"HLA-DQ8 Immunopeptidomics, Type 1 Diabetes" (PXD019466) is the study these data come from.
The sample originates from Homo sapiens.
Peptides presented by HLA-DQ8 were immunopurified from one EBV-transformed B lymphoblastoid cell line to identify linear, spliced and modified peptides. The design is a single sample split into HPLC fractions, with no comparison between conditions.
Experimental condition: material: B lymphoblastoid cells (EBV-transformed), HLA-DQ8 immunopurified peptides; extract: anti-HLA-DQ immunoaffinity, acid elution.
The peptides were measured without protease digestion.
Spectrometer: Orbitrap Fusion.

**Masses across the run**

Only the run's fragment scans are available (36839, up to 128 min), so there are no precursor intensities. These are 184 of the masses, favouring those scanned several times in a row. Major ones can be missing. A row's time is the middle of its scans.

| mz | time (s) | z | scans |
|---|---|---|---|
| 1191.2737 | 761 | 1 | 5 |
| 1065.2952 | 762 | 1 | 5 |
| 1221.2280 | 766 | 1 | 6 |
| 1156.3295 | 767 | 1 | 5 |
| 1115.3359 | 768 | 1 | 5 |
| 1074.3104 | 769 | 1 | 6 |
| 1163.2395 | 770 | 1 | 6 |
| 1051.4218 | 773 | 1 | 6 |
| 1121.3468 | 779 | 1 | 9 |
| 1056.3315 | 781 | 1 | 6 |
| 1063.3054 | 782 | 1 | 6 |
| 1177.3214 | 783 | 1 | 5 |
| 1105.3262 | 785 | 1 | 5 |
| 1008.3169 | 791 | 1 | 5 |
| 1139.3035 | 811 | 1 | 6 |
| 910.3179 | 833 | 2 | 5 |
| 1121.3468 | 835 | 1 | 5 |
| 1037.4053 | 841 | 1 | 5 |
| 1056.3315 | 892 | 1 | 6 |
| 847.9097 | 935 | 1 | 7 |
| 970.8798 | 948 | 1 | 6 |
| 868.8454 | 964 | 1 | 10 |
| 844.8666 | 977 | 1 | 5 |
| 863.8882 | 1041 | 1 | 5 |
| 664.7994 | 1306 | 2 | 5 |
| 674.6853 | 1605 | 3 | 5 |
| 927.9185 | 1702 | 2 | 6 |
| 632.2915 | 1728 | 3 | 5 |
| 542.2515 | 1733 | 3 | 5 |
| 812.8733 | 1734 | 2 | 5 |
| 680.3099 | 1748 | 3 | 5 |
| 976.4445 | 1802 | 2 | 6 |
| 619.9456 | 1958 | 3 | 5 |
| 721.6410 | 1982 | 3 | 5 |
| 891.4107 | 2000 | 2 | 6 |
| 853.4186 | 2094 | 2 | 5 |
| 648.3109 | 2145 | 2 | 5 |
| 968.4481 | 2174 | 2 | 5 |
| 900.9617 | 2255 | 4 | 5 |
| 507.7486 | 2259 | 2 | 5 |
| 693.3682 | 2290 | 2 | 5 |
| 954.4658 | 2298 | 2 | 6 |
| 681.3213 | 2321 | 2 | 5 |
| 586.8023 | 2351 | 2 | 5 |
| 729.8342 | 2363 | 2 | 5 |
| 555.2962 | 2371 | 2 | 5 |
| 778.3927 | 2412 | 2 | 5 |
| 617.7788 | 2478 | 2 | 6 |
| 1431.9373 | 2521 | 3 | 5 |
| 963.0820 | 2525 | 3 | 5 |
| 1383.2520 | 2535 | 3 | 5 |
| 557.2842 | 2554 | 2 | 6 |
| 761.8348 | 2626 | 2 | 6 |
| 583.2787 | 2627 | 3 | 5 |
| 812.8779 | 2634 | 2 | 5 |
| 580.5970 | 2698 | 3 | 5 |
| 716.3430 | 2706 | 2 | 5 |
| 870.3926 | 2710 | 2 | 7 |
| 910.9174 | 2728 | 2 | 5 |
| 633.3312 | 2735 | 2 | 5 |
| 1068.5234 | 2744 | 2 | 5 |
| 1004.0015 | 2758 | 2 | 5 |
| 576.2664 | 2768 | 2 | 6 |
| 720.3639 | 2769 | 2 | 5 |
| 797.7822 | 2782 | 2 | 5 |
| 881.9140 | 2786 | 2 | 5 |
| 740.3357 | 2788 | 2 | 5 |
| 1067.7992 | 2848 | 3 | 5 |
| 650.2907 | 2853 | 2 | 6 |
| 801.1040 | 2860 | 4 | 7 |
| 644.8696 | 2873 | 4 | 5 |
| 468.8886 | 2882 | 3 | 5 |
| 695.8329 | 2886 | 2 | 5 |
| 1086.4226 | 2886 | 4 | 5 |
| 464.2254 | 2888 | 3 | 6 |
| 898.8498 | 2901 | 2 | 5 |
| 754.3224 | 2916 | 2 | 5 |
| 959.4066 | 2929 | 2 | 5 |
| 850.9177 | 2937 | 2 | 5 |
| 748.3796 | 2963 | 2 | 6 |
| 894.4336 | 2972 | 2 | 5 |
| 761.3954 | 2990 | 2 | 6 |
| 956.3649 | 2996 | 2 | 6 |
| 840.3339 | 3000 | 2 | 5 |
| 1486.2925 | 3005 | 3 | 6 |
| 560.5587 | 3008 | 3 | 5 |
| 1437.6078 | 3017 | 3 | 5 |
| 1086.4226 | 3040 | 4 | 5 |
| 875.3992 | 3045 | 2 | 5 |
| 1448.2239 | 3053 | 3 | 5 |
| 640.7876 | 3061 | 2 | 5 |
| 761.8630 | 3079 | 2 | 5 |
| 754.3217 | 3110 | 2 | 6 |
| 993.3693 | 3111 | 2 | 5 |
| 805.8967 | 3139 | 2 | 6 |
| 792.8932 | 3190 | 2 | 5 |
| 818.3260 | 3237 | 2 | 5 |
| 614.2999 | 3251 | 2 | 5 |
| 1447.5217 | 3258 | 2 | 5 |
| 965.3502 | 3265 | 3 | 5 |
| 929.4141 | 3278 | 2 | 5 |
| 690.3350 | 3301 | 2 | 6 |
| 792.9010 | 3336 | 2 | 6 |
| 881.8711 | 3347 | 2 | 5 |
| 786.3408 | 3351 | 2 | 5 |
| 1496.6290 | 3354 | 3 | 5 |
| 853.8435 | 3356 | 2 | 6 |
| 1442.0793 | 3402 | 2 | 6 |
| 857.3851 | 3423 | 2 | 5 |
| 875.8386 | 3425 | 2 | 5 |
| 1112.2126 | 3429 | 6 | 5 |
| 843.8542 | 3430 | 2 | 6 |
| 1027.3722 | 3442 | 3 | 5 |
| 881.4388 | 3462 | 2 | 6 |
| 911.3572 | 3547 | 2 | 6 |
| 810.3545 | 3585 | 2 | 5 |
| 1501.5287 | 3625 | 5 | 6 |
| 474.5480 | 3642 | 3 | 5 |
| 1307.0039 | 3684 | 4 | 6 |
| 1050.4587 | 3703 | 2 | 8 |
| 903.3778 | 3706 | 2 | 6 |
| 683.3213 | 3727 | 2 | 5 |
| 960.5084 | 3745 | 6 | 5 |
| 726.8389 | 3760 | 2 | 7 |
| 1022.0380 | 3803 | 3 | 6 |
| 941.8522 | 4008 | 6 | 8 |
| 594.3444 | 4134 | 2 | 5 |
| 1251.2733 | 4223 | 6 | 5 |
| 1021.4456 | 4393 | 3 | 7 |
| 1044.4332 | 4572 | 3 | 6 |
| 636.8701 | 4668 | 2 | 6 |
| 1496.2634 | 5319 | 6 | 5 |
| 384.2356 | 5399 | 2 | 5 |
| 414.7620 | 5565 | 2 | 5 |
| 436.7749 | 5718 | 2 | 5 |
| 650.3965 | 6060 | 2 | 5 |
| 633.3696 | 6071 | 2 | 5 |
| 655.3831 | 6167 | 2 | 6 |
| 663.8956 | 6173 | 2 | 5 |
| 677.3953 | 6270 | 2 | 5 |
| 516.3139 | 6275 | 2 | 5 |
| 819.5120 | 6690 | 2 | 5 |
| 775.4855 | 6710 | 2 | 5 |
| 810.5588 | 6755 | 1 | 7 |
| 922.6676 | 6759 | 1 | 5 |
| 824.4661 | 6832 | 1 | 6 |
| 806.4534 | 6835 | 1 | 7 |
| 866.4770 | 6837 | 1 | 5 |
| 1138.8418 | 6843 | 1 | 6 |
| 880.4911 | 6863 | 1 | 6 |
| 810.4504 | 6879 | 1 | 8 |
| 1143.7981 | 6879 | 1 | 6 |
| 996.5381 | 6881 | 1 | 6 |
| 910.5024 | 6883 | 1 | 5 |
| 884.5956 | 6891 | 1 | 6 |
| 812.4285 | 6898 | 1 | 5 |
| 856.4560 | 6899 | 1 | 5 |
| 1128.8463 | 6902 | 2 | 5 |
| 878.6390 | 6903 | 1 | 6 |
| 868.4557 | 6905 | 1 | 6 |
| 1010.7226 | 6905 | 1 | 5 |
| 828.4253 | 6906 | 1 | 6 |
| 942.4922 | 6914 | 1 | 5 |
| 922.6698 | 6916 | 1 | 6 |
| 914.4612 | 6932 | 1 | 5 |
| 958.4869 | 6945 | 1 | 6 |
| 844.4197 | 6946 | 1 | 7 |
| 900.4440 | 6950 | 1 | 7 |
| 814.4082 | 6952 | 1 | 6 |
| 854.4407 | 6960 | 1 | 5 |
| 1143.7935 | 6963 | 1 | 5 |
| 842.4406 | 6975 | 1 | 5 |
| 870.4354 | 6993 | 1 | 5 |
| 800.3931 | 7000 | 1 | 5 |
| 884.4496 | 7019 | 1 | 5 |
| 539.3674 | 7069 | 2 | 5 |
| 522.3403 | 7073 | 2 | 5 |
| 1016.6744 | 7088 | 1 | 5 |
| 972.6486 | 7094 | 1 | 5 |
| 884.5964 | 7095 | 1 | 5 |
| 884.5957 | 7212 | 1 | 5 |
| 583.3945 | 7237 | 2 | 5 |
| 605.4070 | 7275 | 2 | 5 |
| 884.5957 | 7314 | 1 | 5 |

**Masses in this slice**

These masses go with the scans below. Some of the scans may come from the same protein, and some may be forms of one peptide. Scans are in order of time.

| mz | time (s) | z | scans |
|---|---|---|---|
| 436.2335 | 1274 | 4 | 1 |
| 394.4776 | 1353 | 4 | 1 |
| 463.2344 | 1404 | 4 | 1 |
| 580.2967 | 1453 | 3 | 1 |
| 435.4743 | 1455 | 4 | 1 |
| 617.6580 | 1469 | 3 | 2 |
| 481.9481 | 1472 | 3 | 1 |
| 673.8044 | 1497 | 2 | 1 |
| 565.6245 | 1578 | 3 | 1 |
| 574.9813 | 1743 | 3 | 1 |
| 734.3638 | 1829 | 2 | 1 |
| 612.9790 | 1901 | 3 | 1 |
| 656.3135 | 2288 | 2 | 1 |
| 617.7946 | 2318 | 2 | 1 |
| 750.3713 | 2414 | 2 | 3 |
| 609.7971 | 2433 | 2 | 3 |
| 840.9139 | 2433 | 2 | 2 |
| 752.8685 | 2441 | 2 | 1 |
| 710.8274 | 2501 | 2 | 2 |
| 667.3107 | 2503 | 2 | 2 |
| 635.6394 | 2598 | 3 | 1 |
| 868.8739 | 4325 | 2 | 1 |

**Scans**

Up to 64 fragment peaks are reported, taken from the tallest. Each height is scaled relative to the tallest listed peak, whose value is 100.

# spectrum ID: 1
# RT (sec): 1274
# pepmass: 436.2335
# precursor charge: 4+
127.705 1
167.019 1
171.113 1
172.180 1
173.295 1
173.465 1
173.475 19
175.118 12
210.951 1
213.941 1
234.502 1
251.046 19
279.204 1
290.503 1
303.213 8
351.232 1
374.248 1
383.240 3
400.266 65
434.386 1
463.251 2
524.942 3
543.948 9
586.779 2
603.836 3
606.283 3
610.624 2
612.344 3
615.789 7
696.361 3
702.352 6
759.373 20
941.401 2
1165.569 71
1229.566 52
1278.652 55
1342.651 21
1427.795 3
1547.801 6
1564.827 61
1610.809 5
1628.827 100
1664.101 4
Best hit: IGGRDASGRLM[Oxidation]PDPKR
How sure: 90%
From: Alpha-N-acetylgalactosaminidase (NAGA, P17050)
Explained peaks:
171.113  b2
175.118  y1
303.213  y2
383.240  y3-NH3
400.266  y3
612.344  y5
759.373  y6
1278.652  b13-CH4SO
1342.651  b13
1564.827  y15-CH4SO
1610.809  y15-H2O
1628.827  y15

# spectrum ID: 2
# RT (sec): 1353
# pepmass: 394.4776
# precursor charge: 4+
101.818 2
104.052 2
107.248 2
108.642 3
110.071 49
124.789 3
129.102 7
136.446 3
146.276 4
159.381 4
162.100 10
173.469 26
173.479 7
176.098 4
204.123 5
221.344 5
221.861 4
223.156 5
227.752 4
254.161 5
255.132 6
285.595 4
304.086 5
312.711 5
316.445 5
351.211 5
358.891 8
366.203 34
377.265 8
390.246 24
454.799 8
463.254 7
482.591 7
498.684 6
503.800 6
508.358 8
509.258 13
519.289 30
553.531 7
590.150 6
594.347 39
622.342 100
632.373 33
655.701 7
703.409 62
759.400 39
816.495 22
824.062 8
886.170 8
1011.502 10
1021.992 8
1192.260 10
Best hit: RGHSALHIAIEKRS
How sure: 99%
From: Transient receptor potential cation channel subfamily V member 2 (TRPV2, Q9Y5S1)
Explained peaks:
110.071  imm H
176.098  b3^2
255.132  b5^2
390.246  y3
509.258  b5
519.289  y4
594.347  a6
622.342  b6
632.373  y5
703.409  y6
759.400  b7
816.495  y7

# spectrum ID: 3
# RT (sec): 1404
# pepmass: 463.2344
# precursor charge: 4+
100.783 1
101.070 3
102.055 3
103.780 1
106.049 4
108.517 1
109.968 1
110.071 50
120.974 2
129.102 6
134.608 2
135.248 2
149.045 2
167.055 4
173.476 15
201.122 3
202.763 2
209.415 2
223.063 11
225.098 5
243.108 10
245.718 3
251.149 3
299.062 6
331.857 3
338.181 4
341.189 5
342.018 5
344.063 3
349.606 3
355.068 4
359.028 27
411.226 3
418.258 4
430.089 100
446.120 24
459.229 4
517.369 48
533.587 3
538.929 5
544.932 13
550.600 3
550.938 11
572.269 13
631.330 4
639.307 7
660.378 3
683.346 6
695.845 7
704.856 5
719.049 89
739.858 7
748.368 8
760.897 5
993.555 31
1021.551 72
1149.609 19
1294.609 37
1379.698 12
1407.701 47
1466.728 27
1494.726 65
Best hit: SIEERRIHQESELHS
How sure: 95%
From: E3 ubiquitin-protein ligase CHIP (STUB1, Q9UNE7)
Explained peaks:
101.070  imm Q
102.055  imm E
106.049  y1
110.071  imm H
201.122  b2
225.098  y2-H2O
243.108  y2
338.181  y3-H2O
341.189  b8^3
550.600  y13^3
572.269  y5
683.346  b11^2
993.555  a8
1021.551  b8
1149.609  b9
1466.728  a12
1494.726  b12

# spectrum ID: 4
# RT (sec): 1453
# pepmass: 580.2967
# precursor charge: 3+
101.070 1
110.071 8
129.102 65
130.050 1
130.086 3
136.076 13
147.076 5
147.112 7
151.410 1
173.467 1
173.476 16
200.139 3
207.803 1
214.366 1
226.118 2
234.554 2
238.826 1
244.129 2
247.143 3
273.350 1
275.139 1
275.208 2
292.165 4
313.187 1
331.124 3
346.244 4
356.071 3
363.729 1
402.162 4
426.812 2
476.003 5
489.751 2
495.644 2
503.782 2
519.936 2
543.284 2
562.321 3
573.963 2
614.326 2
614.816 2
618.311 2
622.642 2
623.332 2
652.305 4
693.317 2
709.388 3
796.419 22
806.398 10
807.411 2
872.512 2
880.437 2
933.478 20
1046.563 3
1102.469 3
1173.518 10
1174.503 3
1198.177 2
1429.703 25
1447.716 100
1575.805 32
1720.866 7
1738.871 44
Best hit: YKSDQALHSFSEAKK
How sure: 99%
From: Lymphocyte antigen 75 (LY75, O60449)
Explained peaks:
101.070  imm Q
110.071  imm H
129.102  y1-H2O
130.086  y1-NH3
136.076  imm Y
147.112  y1
200.139  internal AK
275.139  b2-NH3
275.208  y2
292.165  b2
313.187  internal QAL
331.124  internal SDQ
346.244  y3
402.162  internal SDQA
562.321  y5
614.326  y11-H2O^2
614.816  y11-NH3^2
623.332  y11^2
693.317  b6
709.388  y6
796.419  y7
806.398  b7
933.478  y8
1046.563  y9
1429.703  y13-H2O
1447.716  y13
1575.805  y14
1738.871  p

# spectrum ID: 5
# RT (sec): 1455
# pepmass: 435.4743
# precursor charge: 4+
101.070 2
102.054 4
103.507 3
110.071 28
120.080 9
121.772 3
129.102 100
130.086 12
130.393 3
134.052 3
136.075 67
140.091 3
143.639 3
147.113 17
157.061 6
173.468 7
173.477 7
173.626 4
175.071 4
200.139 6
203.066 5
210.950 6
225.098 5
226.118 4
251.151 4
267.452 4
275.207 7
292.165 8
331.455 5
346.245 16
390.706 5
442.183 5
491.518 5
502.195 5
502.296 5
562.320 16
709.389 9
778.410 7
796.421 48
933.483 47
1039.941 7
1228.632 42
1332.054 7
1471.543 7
Same neutral mass as scan 4, at another charge and at about the same time. Recurring here: scan 4's b2, y1, y2, y3, y5, y6, y7 and y8.
Best hit: YKSDQALHSFSEAKK
How sure: 99%
From: Lymphocyte antigen 75 (LY75, O60449)
Explained peaks:
101.070  imm Q
102.054  imm E
110.071  imm H
120.080  imm F
129.102  y1-H2O
130.086  y1-NH3
136.075  imm Y
147.113  y1
173.626  y3^2
175.071  internal SD-CO
200.139  internal AK
203.066  internal SD
225.098  internal HS
251.151  internal LH
275.207  y2
292.165  b2
346.245  y3
562.320  y5
709.389  y6
778.410  y7-H2O
796.421  y7
933.483  y8
1228.632  y11-NH3

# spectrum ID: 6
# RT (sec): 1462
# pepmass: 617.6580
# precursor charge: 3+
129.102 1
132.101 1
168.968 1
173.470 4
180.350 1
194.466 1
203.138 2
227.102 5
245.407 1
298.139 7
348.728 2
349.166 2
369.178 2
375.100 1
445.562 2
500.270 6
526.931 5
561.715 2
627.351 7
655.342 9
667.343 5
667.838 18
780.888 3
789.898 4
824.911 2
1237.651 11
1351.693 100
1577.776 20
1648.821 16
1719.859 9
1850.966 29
Best hit: RARRREEGAPGDPEAAL
How sure: 90%
From: Mannosyl-oligosaccharide 1,2-alpha-mannosidase IA (MAN1A1, P33908)
Explained peaks:
132.101  y1
203.138  y2
227.102  internal PE
298.139  internal PEA
348.728  b5^2
369.178  internal PEAA
500.270  y5
667.343  b12-H2O^2
667.838  b12-NH3^2
780.888  b14-NH3^2
824.911  b15^2
1351.693  b12
1577.776  b14
1648.821  b15
1719.859  b16

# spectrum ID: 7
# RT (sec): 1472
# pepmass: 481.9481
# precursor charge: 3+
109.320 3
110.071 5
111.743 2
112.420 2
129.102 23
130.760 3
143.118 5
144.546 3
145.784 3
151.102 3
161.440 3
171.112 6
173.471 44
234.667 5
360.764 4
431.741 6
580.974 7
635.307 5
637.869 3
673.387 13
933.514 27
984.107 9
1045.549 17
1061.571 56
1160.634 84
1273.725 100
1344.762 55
Best hit: VAIVQAVSAHRHR
How sure: 98%
From: C-C chemokine receptor type 7 (CCR7, P32248)
Explained peaks:
110.071  imm H
143.118  a2
171.112  b2
431.741  y7^2
933.514  y8
1061.571  y9
1160.634  y10
1273.725  y11
1344.762  y12

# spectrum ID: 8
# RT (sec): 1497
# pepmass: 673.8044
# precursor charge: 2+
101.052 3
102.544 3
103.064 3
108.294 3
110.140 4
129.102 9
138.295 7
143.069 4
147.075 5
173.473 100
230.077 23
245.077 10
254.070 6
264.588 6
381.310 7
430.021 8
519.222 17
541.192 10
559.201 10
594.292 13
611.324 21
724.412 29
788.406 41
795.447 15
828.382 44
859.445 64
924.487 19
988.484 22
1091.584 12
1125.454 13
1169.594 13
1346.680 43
Best hit: GGDEEAIRPQM[Oxidation]Q
How sure: 99%
From: Endothelin-converting enzyme 1 (ECE1, P42892)
Explained peaks:
147.075  y1
230.077  b3
245.077  internal DE
519.222  y4
541.192  b6-H2O
559.201  b6
611.324  y5-CH4SO
724.412  y6-CH4SO
788.406  y6
795.447  y7-CH4SO
828.382  b8
859.445  y7
924.487  y8-CH4SO
988.484  y8

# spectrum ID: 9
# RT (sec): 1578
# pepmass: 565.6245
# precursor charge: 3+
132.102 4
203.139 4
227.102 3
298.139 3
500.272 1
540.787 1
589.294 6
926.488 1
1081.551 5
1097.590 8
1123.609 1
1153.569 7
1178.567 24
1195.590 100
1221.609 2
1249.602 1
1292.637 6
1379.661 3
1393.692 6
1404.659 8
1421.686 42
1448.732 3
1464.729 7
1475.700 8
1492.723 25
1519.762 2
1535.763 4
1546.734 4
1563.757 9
Relative to scan 6, this peptide measures about 156.10 Da lighter. Shared peaks include scan 6's y1, y2 and y5. Shifted by that mass: that scan's b12 to 1195.590 (b11 here), b14 to 1421.686 (b13 here), b15 to 1492.723 (b14 here), b16 to 1563.757 (b15 here).
Best hit: ARRREEGAPGDPEAAL
How sure: 90%
From: Mannosyl-oligosaccharide 1,2-alpha-mannosidase IA (MAN1A1, P33908)
Explained peaks:
132.102  y1
203.139  y2
227.102  internal PE
298.139  internal PEA
500.272  y5
540.787  b10^2
589.294  b11-H2O^2
926.488  b8
1178.567  b11-NH3
1195.590  b11
1292.637  b12
1393.692  a13
1404.659  b13-NH3
1421.686  b13
1464.729  a14
1475.700  b14-NH3
1492.723  b14
1535.763  a15
1546.734  b15-NH3
1563.757  b15

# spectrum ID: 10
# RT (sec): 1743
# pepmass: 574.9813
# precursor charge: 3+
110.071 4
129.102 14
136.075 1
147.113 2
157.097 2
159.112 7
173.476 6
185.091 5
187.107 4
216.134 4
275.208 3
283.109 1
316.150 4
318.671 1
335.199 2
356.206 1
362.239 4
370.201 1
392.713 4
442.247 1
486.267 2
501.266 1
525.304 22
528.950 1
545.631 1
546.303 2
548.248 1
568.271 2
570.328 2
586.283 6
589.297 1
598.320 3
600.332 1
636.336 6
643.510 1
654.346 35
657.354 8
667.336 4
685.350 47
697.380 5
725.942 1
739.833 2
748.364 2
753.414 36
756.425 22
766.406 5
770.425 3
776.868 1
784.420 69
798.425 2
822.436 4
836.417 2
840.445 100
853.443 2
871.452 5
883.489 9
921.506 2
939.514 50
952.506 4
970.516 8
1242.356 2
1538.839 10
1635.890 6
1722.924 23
Best hit: SPGTKDVVVSVEYSKK
How sure: 99%
From: Solute carrier family 12 member 2 (SLC12A2, P55011)
Explained peaks:
129.102  y1-H2O
136.075  imm Y
147.113  y1
157.097  a2
159.112  internal VS-CO
185.091  b2
187.107  internal VS
216.134  internal SK
275.208  y2
316.150  internal SVE
318.671  y5-H2O^2
362.239  y3
392.713  b8^2
442.247  b9^2
525.304  y4
568.271  b6-H2O
586.283  b6
598.320  internal PGTKDV
636.336  y5-H2O
654.346  y5
657.354  a7
667.336  b7-H2O
685.350  b7
753.414  y6
756.425  a8
766.406  b8-H2O
784.420  b8
822.436  y7-H2O
840.445  y7
883.489  b9
921.506  y8-H2O
939.514  y8
952.506  b10-H2O
970.516  b10
1538.839  y14
1635.890  y15
1722.924  p

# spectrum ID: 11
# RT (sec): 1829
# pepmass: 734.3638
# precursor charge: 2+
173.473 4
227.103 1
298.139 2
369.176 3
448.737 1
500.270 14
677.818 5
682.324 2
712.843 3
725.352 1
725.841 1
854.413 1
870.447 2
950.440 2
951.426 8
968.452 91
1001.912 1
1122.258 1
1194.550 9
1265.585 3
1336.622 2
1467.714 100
Compared with scan 9, this peptide measures about 227.14 Da lighter. The peaks in common include scan 9's y5. Moved by the same mass: scan 9's b11 to 968.452 (b9 here), b13 to 1194.550 (b11 here), b14 to 1265.585 (b12 here), b15 to 1336.622 (b13 here).
Best hit: RREEGAPGDPEAAL
How sure: 90%
From: Mannosyl-oligosaccharide 1,2-alpha-mannosidase IA (MAN1A1, P33908)
Explained peaks:
227.103  internal PE
298.139  internal PEA
369.176  internal PEAA
500.270  y5
682.324  b6-NH3
725.352  p-H2O^2
950.440  b9-H2O
951.426  b9-NH3
968.452  b9
1194.550  b11
1265.585  b12
1336.622  b13
1467.714  p

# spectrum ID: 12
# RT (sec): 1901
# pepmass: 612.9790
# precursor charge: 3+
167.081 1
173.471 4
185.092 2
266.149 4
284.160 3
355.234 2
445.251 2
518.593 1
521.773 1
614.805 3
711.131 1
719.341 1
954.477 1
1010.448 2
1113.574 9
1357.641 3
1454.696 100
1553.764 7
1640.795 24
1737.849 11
Best hit: VPSVPEDAAPASRDGGGVR
How sure: 99%
From: Solute carrier family 12 member 2 (SLC12A2, P55011)
Explained peaks:
167.081  internal PS-H2O
185.092  internal PS
266.149  b3-H2O
284.160  b3
445.251  y5
518.593  y16^3
521.773  y11^2
614.805  y13^2
719.341  y15-NH3^2
954.477  y10-NH3
1113.574  y12
1357.641  y14
1454.696  y15
1553.764  y16
1640.795  y17
1737.849  y18

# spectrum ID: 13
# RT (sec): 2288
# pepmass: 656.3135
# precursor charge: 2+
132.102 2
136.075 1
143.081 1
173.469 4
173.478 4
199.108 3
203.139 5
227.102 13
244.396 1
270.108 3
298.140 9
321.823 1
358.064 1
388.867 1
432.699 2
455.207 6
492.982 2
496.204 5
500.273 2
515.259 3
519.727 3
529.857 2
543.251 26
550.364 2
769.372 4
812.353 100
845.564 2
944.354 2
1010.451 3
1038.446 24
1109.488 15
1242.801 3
Compared with scan 11, the neutral mass is about 156.10 Da lighter. The peaks in common include that scan's y5. Shifted by that mass: scan 11's b9 to 812.353 (b8 here), b11 to 1038.446 (b10 here), b12 to 1109.488 (b11 here).
Best hit: REEGAPGDPEAAL
How sure: 99%
From: Mannosyl-oligosaccharide 1,2-alpha-mannosidase IA (MAN1A1, P33908)
Explained peaks:
132.102  y1
143.081  internal AA
199.108  internal PE-CO
203.139  y2
227.102  internal PE
270.108  internal PGD
298.140  internal PEA
455.207  b9^2
496.204  internal PGDPE
500.273  y5
515.259  a5
519.727  b10^2
543.251  b5
769.372  y8
812.353  b8
1010.451  a10
1038.446  b10
1109.488  b11

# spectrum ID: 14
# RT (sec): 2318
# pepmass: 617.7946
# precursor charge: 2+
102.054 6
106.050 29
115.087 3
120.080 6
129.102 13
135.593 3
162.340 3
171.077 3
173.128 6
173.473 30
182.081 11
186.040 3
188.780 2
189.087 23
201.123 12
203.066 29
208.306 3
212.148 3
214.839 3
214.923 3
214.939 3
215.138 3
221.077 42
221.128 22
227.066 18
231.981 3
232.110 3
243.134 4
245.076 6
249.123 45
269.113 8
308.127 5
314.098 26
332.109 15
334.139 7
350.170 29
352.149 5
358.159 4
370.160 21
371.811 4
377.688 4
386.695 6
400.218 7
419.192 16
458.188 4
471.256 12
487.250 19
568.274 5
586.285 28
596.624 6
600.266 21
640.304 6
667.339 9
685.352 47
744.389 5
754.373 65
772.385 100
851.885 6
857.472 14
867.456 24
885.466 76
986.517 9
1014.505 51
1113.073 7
Best hit: KDGVADVSIEDS
How sure: 99%
From: Superoxide dismutase [Cu-Zn] (SOD1, P00441)
Explained peaks:
102.054  imm E
106.050  y1
173.128  internal SI-CO
201.123  internal SI
203.066  y2-H2O
215.138  internal IE-CO
221.077  y2
227.066  internal ED-H2O
243.134  internal IE
245.076  internal ED
332.109  y3-H2O
358.159  internal IED
377.688  b8-H2O^2
386.695  b8^2
400.218  b4
471.256  b5
568.274  b6-H2O
586.285  b6
667.339  b7-H2O
685.352  b7
744.389  a8
754.373  b8-H2O
772.385  b8
857.472  a9
867.456  b9-H2O
885.466  b9
986.517  a10
1014.505  b10

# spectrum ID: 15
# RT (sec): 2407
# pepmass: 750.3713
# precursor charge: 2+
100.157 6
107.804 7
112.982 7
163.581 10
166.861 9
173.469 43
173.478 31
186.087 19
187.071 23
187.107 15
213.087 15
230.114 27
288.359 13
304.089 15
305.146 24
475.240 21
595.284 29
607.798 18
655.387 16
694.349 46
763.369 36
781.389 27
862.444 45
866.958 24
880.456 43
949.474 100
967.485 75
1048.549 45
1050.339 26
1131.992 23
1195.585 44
Best hit: SVVGHDVSVSVETQG
How sure: 99%
From: Hematopoietic lineage cell-specific protein (HCLS1, P14317)
Explained peaks:
186.087  y2-H2O
187.071  y2-NH3
187.107  b2
230.114  internal TQ
305.146  y3
475.240  b10-H2O^2
595.284  b6
607.798  y12^2
694.349  b7
763.369  b8-H2O
781.389  b8
862.444  b9-H2O
880.456  b9
949.474  b10-H2O
967.485  b10
1048.549  b11-H2O
1195.585  b12

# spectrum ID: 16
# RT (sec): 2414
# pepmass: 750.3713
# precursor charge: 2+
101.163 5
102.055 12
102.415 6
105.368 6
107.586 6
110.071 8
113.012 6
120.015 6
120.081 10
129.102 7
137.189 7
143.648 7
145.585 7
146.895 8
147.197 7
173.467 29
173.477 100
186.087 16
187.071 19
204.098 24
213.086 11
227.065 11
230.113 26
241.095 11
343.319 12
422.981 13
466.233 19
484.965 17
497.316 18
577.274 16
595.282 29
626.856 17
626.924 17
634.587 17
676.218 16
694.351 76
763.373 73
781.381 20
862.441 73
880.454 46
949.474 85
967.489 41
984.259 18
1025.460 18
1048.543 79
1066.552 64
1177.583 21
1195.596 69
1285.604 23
Same precursor as scan 15 and at about the same time. Shared peaks include scan 15's b6, b7, b8, b9, b10 and b12.
Best hit: SVVGHDVSVSVETQG
How sure: 99%
From: Hematopoietic lineage cell-specific protein (HCLS1, P14317)
Explained peaks:
102.055  imm E
110.071  imm H
186.087  y2-H2O
187.071  y2-NH3
204.098  y2
230.113  internal TQ
577.274  b6-H2O
595.282  b6
694.351  b7
763.373  b8-H2O
781.381  b8
862.441  b9-H2O
880.454  b9
949.474  b10-H2O
967.489  b10
1048.543  b11-H2O
1066.552  b11
1177.583  b12-H2O
1195.596  b12

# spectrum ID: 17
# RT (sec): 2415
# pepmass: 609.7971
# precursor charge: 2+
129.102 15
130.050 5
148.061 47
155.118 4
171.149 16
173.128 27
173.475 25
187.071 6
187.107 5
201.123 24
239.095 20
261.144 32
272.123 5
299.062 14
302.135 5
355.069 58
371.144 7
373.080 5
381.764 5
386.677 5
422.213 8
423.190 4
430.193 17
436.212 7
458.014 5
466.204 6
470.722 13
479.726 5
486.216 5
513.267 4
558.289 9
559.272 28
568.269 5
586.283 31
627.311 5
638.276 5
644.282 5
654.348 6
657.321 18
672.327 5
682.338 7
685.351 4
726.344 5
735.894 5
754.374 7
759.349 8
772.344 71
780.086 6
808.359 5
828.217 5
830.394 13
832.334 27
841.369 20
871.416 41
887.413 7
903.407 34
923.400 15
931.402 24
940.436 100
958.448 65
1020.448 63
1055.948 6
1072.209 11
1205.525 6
Best hit: ADKDGVADVSIE
How sure: 99%
From: Superoxide dismutase [Cu-Zn] (SOD1, P00441)
Explained peaks:
130.050  y1-H2O
148.061  y1
173.128  internal SI-CO
187.071  b2
187.107  internal VS
201.123  internal SI
261.144  y2
272.123  internal DGV
302.135  internal DVS
386.677  b8^2
430.193  b4
436.212  b9^2
470.722  b10-H2O^2
479.726  b10^2
558.289  a6
568.269  b6-H2O
586.283  b6
657.321  b7
772.344  b8
871.416  b9
940.436  b10-H2O
958.448  b10

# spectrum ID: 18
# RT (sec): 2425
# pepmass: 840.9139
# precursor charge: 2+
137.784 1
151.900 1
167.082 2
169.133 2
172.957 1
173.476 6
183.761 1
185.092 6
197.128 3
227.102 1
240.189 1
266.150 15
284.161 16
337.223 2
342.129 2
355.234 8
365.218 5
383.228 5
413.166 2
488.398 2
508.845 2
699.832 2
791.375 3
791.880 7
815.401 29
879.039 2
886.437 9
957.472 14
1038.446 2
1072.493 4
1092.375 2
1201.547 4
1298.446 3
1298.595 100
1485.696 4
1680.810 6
Against scan 12, the neutral mass is about 156.10 Da lighter. The peaks in common include that scan's b3. Moved by the same mass: scan 12's y12 to 957.472 (y11 here), y14 to 1201.547 (y13 here), y15 to 1298.595 (y14 here).
Best hit: VPSVPEDAAPASRDGGGV
How sure: 99%
From: Solute carrier family 12 member 2 (SLC12A2, P55011)
Explained peaks:
167.082  internal PS-H2O
169.133  a2
185.092  internal PS
197.128  b2
227.102  internal PE
266.150  b3-H2O
284.161  b3
342.129  internal PED
355.234  a4
365.218  b4-H2O
383.228  b4
413.166  internal PEDA
791.375  y17^2
815.401  y9
886.437  y10
957.472  y11
1072.493  y12
1201.547  y13
1298.595  y14
1680.810  p

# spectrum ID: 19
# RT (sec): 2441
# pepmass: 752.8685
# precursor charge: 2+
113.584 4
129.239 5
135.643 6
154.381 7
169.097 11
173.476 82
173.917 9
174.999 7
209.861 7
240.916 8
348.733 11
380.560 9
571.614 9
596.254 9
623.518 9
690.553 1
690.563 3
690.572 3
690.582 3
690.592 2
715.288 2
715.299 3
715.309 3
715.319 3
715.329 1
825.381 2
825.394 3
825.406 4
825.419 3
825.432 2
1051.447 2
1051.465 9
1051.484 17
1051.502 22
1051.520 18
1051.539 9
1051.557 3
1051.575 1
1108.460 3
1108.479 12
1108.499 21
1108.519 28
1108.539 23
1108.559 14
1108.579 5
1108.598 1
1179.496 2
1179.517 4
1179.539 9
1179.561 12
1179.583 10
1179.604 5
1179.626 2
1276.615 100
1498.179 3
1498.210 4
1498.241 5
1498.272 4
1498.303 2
Best hit: LDPAGPEYTRASVE
How sure: 90%
From: Phospholipase A1 member A (PLA1A, Q53H76)
Explained peaks:
825.381  b8-H2O
825.406  y7
1051.502  y9
1108.519  y10
1179.561  y11
1276.615  y12

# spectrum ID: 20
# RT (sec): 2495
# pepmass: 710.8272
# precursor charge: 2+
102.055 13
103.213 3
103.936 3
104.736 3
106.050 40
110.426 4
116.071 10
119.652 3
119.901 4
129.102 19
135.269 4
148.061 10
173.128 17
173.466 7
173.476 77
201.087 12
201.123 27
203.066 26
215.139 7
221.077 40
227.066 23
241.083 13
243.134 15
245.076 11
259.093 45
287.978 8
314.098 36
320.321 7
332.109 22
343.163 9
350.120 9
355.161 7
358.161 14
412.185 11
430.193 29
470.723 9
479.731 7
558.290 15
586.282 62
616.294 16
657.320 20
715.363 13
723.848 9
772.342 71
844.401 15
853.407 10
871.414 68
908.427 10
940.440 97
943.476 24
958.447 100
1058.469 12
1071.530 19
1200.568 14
Against scan 14, this peptide measures about 186.07 Da heavier. Shared peaks include that scan's y1 and y2. Shifted by that mass: scan 14's b4 to 586.282 (b6 here), b5 to 657.320 (b7 here), b6 to 772.342 (b8 here), b7 to 871.414 (b9 here), b8 to 958.447 (b10 here).
Best hit: ADKDGVADVSIEDS
How sure: 99%
From: Superoxide dismutase [Cu-Zn] (SOD1, P00441)
Explained peaks:
102.055  imm E
106.050  y1
173.128  internal SI-CO
201.123  internal SI
203.066  y2-H2O
215.139  internal IE-CO
221.077  y2
227.066  internal ED-H2O
243.134  internal IE
245.076  internal ED
332.109  y3-H2O
343.163  internal DGVA
350.120  y3
358.161  internal IED
412.185  b4-H2O
430.193  b4
470.723  b10-H2O^2
479.731  b10^2
558.290  a6
586.282  b6
657.320  b7
772.342  b8
853.407  b9-H2O
871.414  b9
940.440  b10-H2O
958.447  b10
1071.530  b11
1200.568  b12
Apparently also in the isolation window: GSEDKVVEVAEEE (2+), giving y1 148.061, b6 616.294, b7 715.363, b8 844.401, b9 943.476

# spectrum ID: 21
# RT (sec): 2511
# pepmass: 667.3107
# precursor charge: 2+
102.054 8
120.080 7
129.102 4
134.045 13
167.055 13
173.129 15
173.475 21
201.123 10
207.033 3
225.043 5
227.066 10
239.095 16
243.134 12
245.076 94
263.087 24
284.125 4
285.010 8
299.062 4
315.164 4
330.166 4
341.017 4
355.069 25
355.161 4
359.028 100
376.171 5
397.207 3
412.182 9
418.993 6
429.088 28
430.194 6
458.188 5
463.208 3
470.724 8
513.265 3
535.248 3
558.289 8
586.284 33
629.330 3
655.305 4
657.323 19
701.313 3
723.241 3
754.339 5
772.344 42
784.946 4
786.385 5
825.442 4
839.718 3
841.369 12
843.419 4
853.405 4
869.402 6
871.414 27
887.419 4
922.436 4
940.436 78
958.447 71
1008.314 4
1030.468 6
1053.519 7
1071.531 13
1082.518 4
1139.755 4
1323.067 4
Against scan 20, this peptide measures about 87.03 Da lighter. Shared peaks include scan 20's b4, b6, b7, b8, b9, b10 and b11. Shifted by that mass: scan 20's y2 to 134.045 (y1 here), y3 to 263.087 (y2 here).
Best hit: ADKDGVADVSIED
How sure: 99%
From: Superoxide dismutase [Cu-Zn] (SOD1, P00441)
Explained peaks:
102.054  imm E
134.045  y1
173.129  internal SI-CO
201.123  internal SI
243.134  internal IE
245.076  y2-H2O
263.087  y2
315.164  b3
330.166  internal SIE
376.171  y3
412.182  b4-H2O
430.194  b4
463.208  y4
470.724  b10-H2O^2
558.289  a6
586.284  b6
657.323  b7
754.339  b8-H2O
772.344  b8
843.419  a9
853.405  b9-H2O
871.414  b9
940.436  b10-H2O
958.447  b10
1053.519  b11-H2O
1071.531  b11

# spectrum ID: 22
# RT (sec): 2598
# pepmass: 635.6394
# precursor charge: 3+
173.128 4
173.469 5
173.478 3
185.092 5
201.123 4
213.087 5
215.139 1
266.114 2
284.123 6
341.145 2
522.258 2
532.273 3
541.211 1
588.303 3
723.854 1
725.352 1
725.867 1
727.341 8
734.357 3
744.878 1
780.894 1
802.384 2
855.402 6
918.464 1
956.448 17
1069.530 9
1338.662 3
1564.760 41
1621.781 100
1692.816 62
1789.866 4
Best hit: DPAGPEYTRASVEERLD
How sure: 99%
From: Phospholipase A1 member A (PLA1A, Q53H76)
Explained peaks:
185.092  a2
213.087  b2
266.114  b3-H2O
284.123  b3
341.145  b4
532.273  y4
588.303  y10^2
725.352  y12-H2O^2
734.357  y12^2
802.384  y14-H2O^2
1338.662  y11
1564.760  y13
1621.781  y14
1692.816  y15
1789.866  y16

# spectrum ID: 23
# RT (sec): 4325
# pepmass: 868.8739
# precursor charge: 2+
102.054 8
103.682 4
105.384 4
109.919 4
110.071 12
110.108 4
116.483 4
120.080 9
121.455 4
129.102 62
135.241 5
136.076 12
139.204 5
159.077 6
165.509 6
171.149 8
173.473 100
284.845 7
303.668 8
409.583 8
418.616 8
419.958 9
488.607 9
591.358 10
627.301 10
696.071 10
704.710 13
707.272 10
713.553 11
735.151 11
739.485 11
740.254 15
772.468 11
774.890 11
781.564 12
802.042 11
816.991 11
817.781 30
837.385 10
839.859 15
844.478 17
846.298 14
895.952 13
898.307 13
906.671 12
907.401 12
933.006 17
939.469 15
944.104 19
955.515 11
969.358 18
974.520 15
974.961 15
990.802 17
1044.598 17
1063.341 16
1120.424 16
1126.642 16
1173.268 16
Best hit: unassigned

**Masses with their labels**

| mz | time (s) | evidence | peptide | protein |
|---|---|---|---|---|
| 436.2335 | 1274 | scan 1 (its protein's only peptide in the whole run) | IGGRDASGRLM[Oxidation]PDPKR | NAGA (rests on one peptide) |
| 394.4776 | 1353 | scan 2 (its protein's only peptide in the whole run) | RGHSALHIAIEKRS | TRPV2 (rests on one peptide) |
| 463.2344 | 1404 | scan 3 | SIEERRIHQESELHS | STUB1 |
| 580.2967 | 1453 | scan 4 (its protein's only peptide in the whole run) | YKSDQALHSFSEAKK | LY75 (rests on one peptide) |
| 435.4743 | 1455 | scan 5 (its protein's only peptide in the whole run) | YKSDQALHSFSEAKK | LY75 (rests on one peptide) |
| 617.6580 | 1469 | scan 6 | RARRREEGAPGDPEAAL | MAN1A1 |
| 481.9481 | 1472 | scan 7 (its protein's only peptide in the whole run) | VAIVQAVSAHRHR | CCR7 (rests on one peptide) |
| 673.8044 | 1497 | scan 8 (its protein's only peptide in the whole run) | GGDEEAIRPQM[Oxidation]Q | ECE1 (rests on one peptide) |
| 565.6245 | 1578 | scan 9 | ARRREEGAPGDPEAAL | MAN1A1 |
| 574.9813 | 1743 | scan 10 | SPGTKDVVVSVEYSKK | SLC12A2 |
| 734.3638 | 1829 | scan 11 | RREEGAPGDPEAAL | MAN1A1 |
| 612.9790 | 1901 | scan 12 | VPSVPEDAAPASRDGGGVR | SLC12A2 |
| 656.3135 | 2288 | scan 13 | REEGAPGDPEAAL | MAN1A1 |
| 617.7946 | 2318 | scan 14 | KDGVADVSIEDS | SOD1 |
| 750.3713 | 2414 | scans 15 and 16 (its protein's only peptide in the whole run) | SVVGHDVSVSVETQG | HCLS1 (rests on one peptide) |
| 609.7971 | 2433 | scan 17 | ADKDGVADVSIE | SOD1 |
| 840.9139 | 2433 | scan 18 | VPSVPEDAAPASRDGGGV | SLC12A2 |
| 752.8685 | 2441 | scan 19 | LDPAGPEYTRASVE | PLA1A |
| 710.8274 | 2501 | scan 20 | ADKDGVADVSIEDS | SOD1 |
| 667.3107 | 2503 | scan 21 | ADKDGVADVSIED | SOD1 |
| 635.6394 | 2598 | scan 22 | DPAGPEYTRASVEERLD | PLA1A |
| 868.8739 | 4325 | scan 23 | unknown | - |

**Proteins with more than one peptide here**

- Scans 6, 9, 11 and 13: 4 peptides of Mannosyl-oligosaccharide 1,2-alpha-mannosidase IA (MAN1A1, P33908). These scans cover residues 101-117 of its 653 residues.
- Scans 10, 12 and 18: 3 peptides of Solute carrier family 12 member 2 (SLC12A2, P55011). These scans cover residues 39-57 and 944-959 of its 1212 residues.
- Scans 14, 17, 20 and 21: 4 peptides of Superoxide dismutase [Cu-Zn] (SOD1, P00441). These scans cover residues 90-103 of its 154 residues.
- Scans 19 and 22: 2 peptides of Phospholipase A1 member A (PLA1A, Q53H76). These scans cover residues 189-206 of its 456 residues.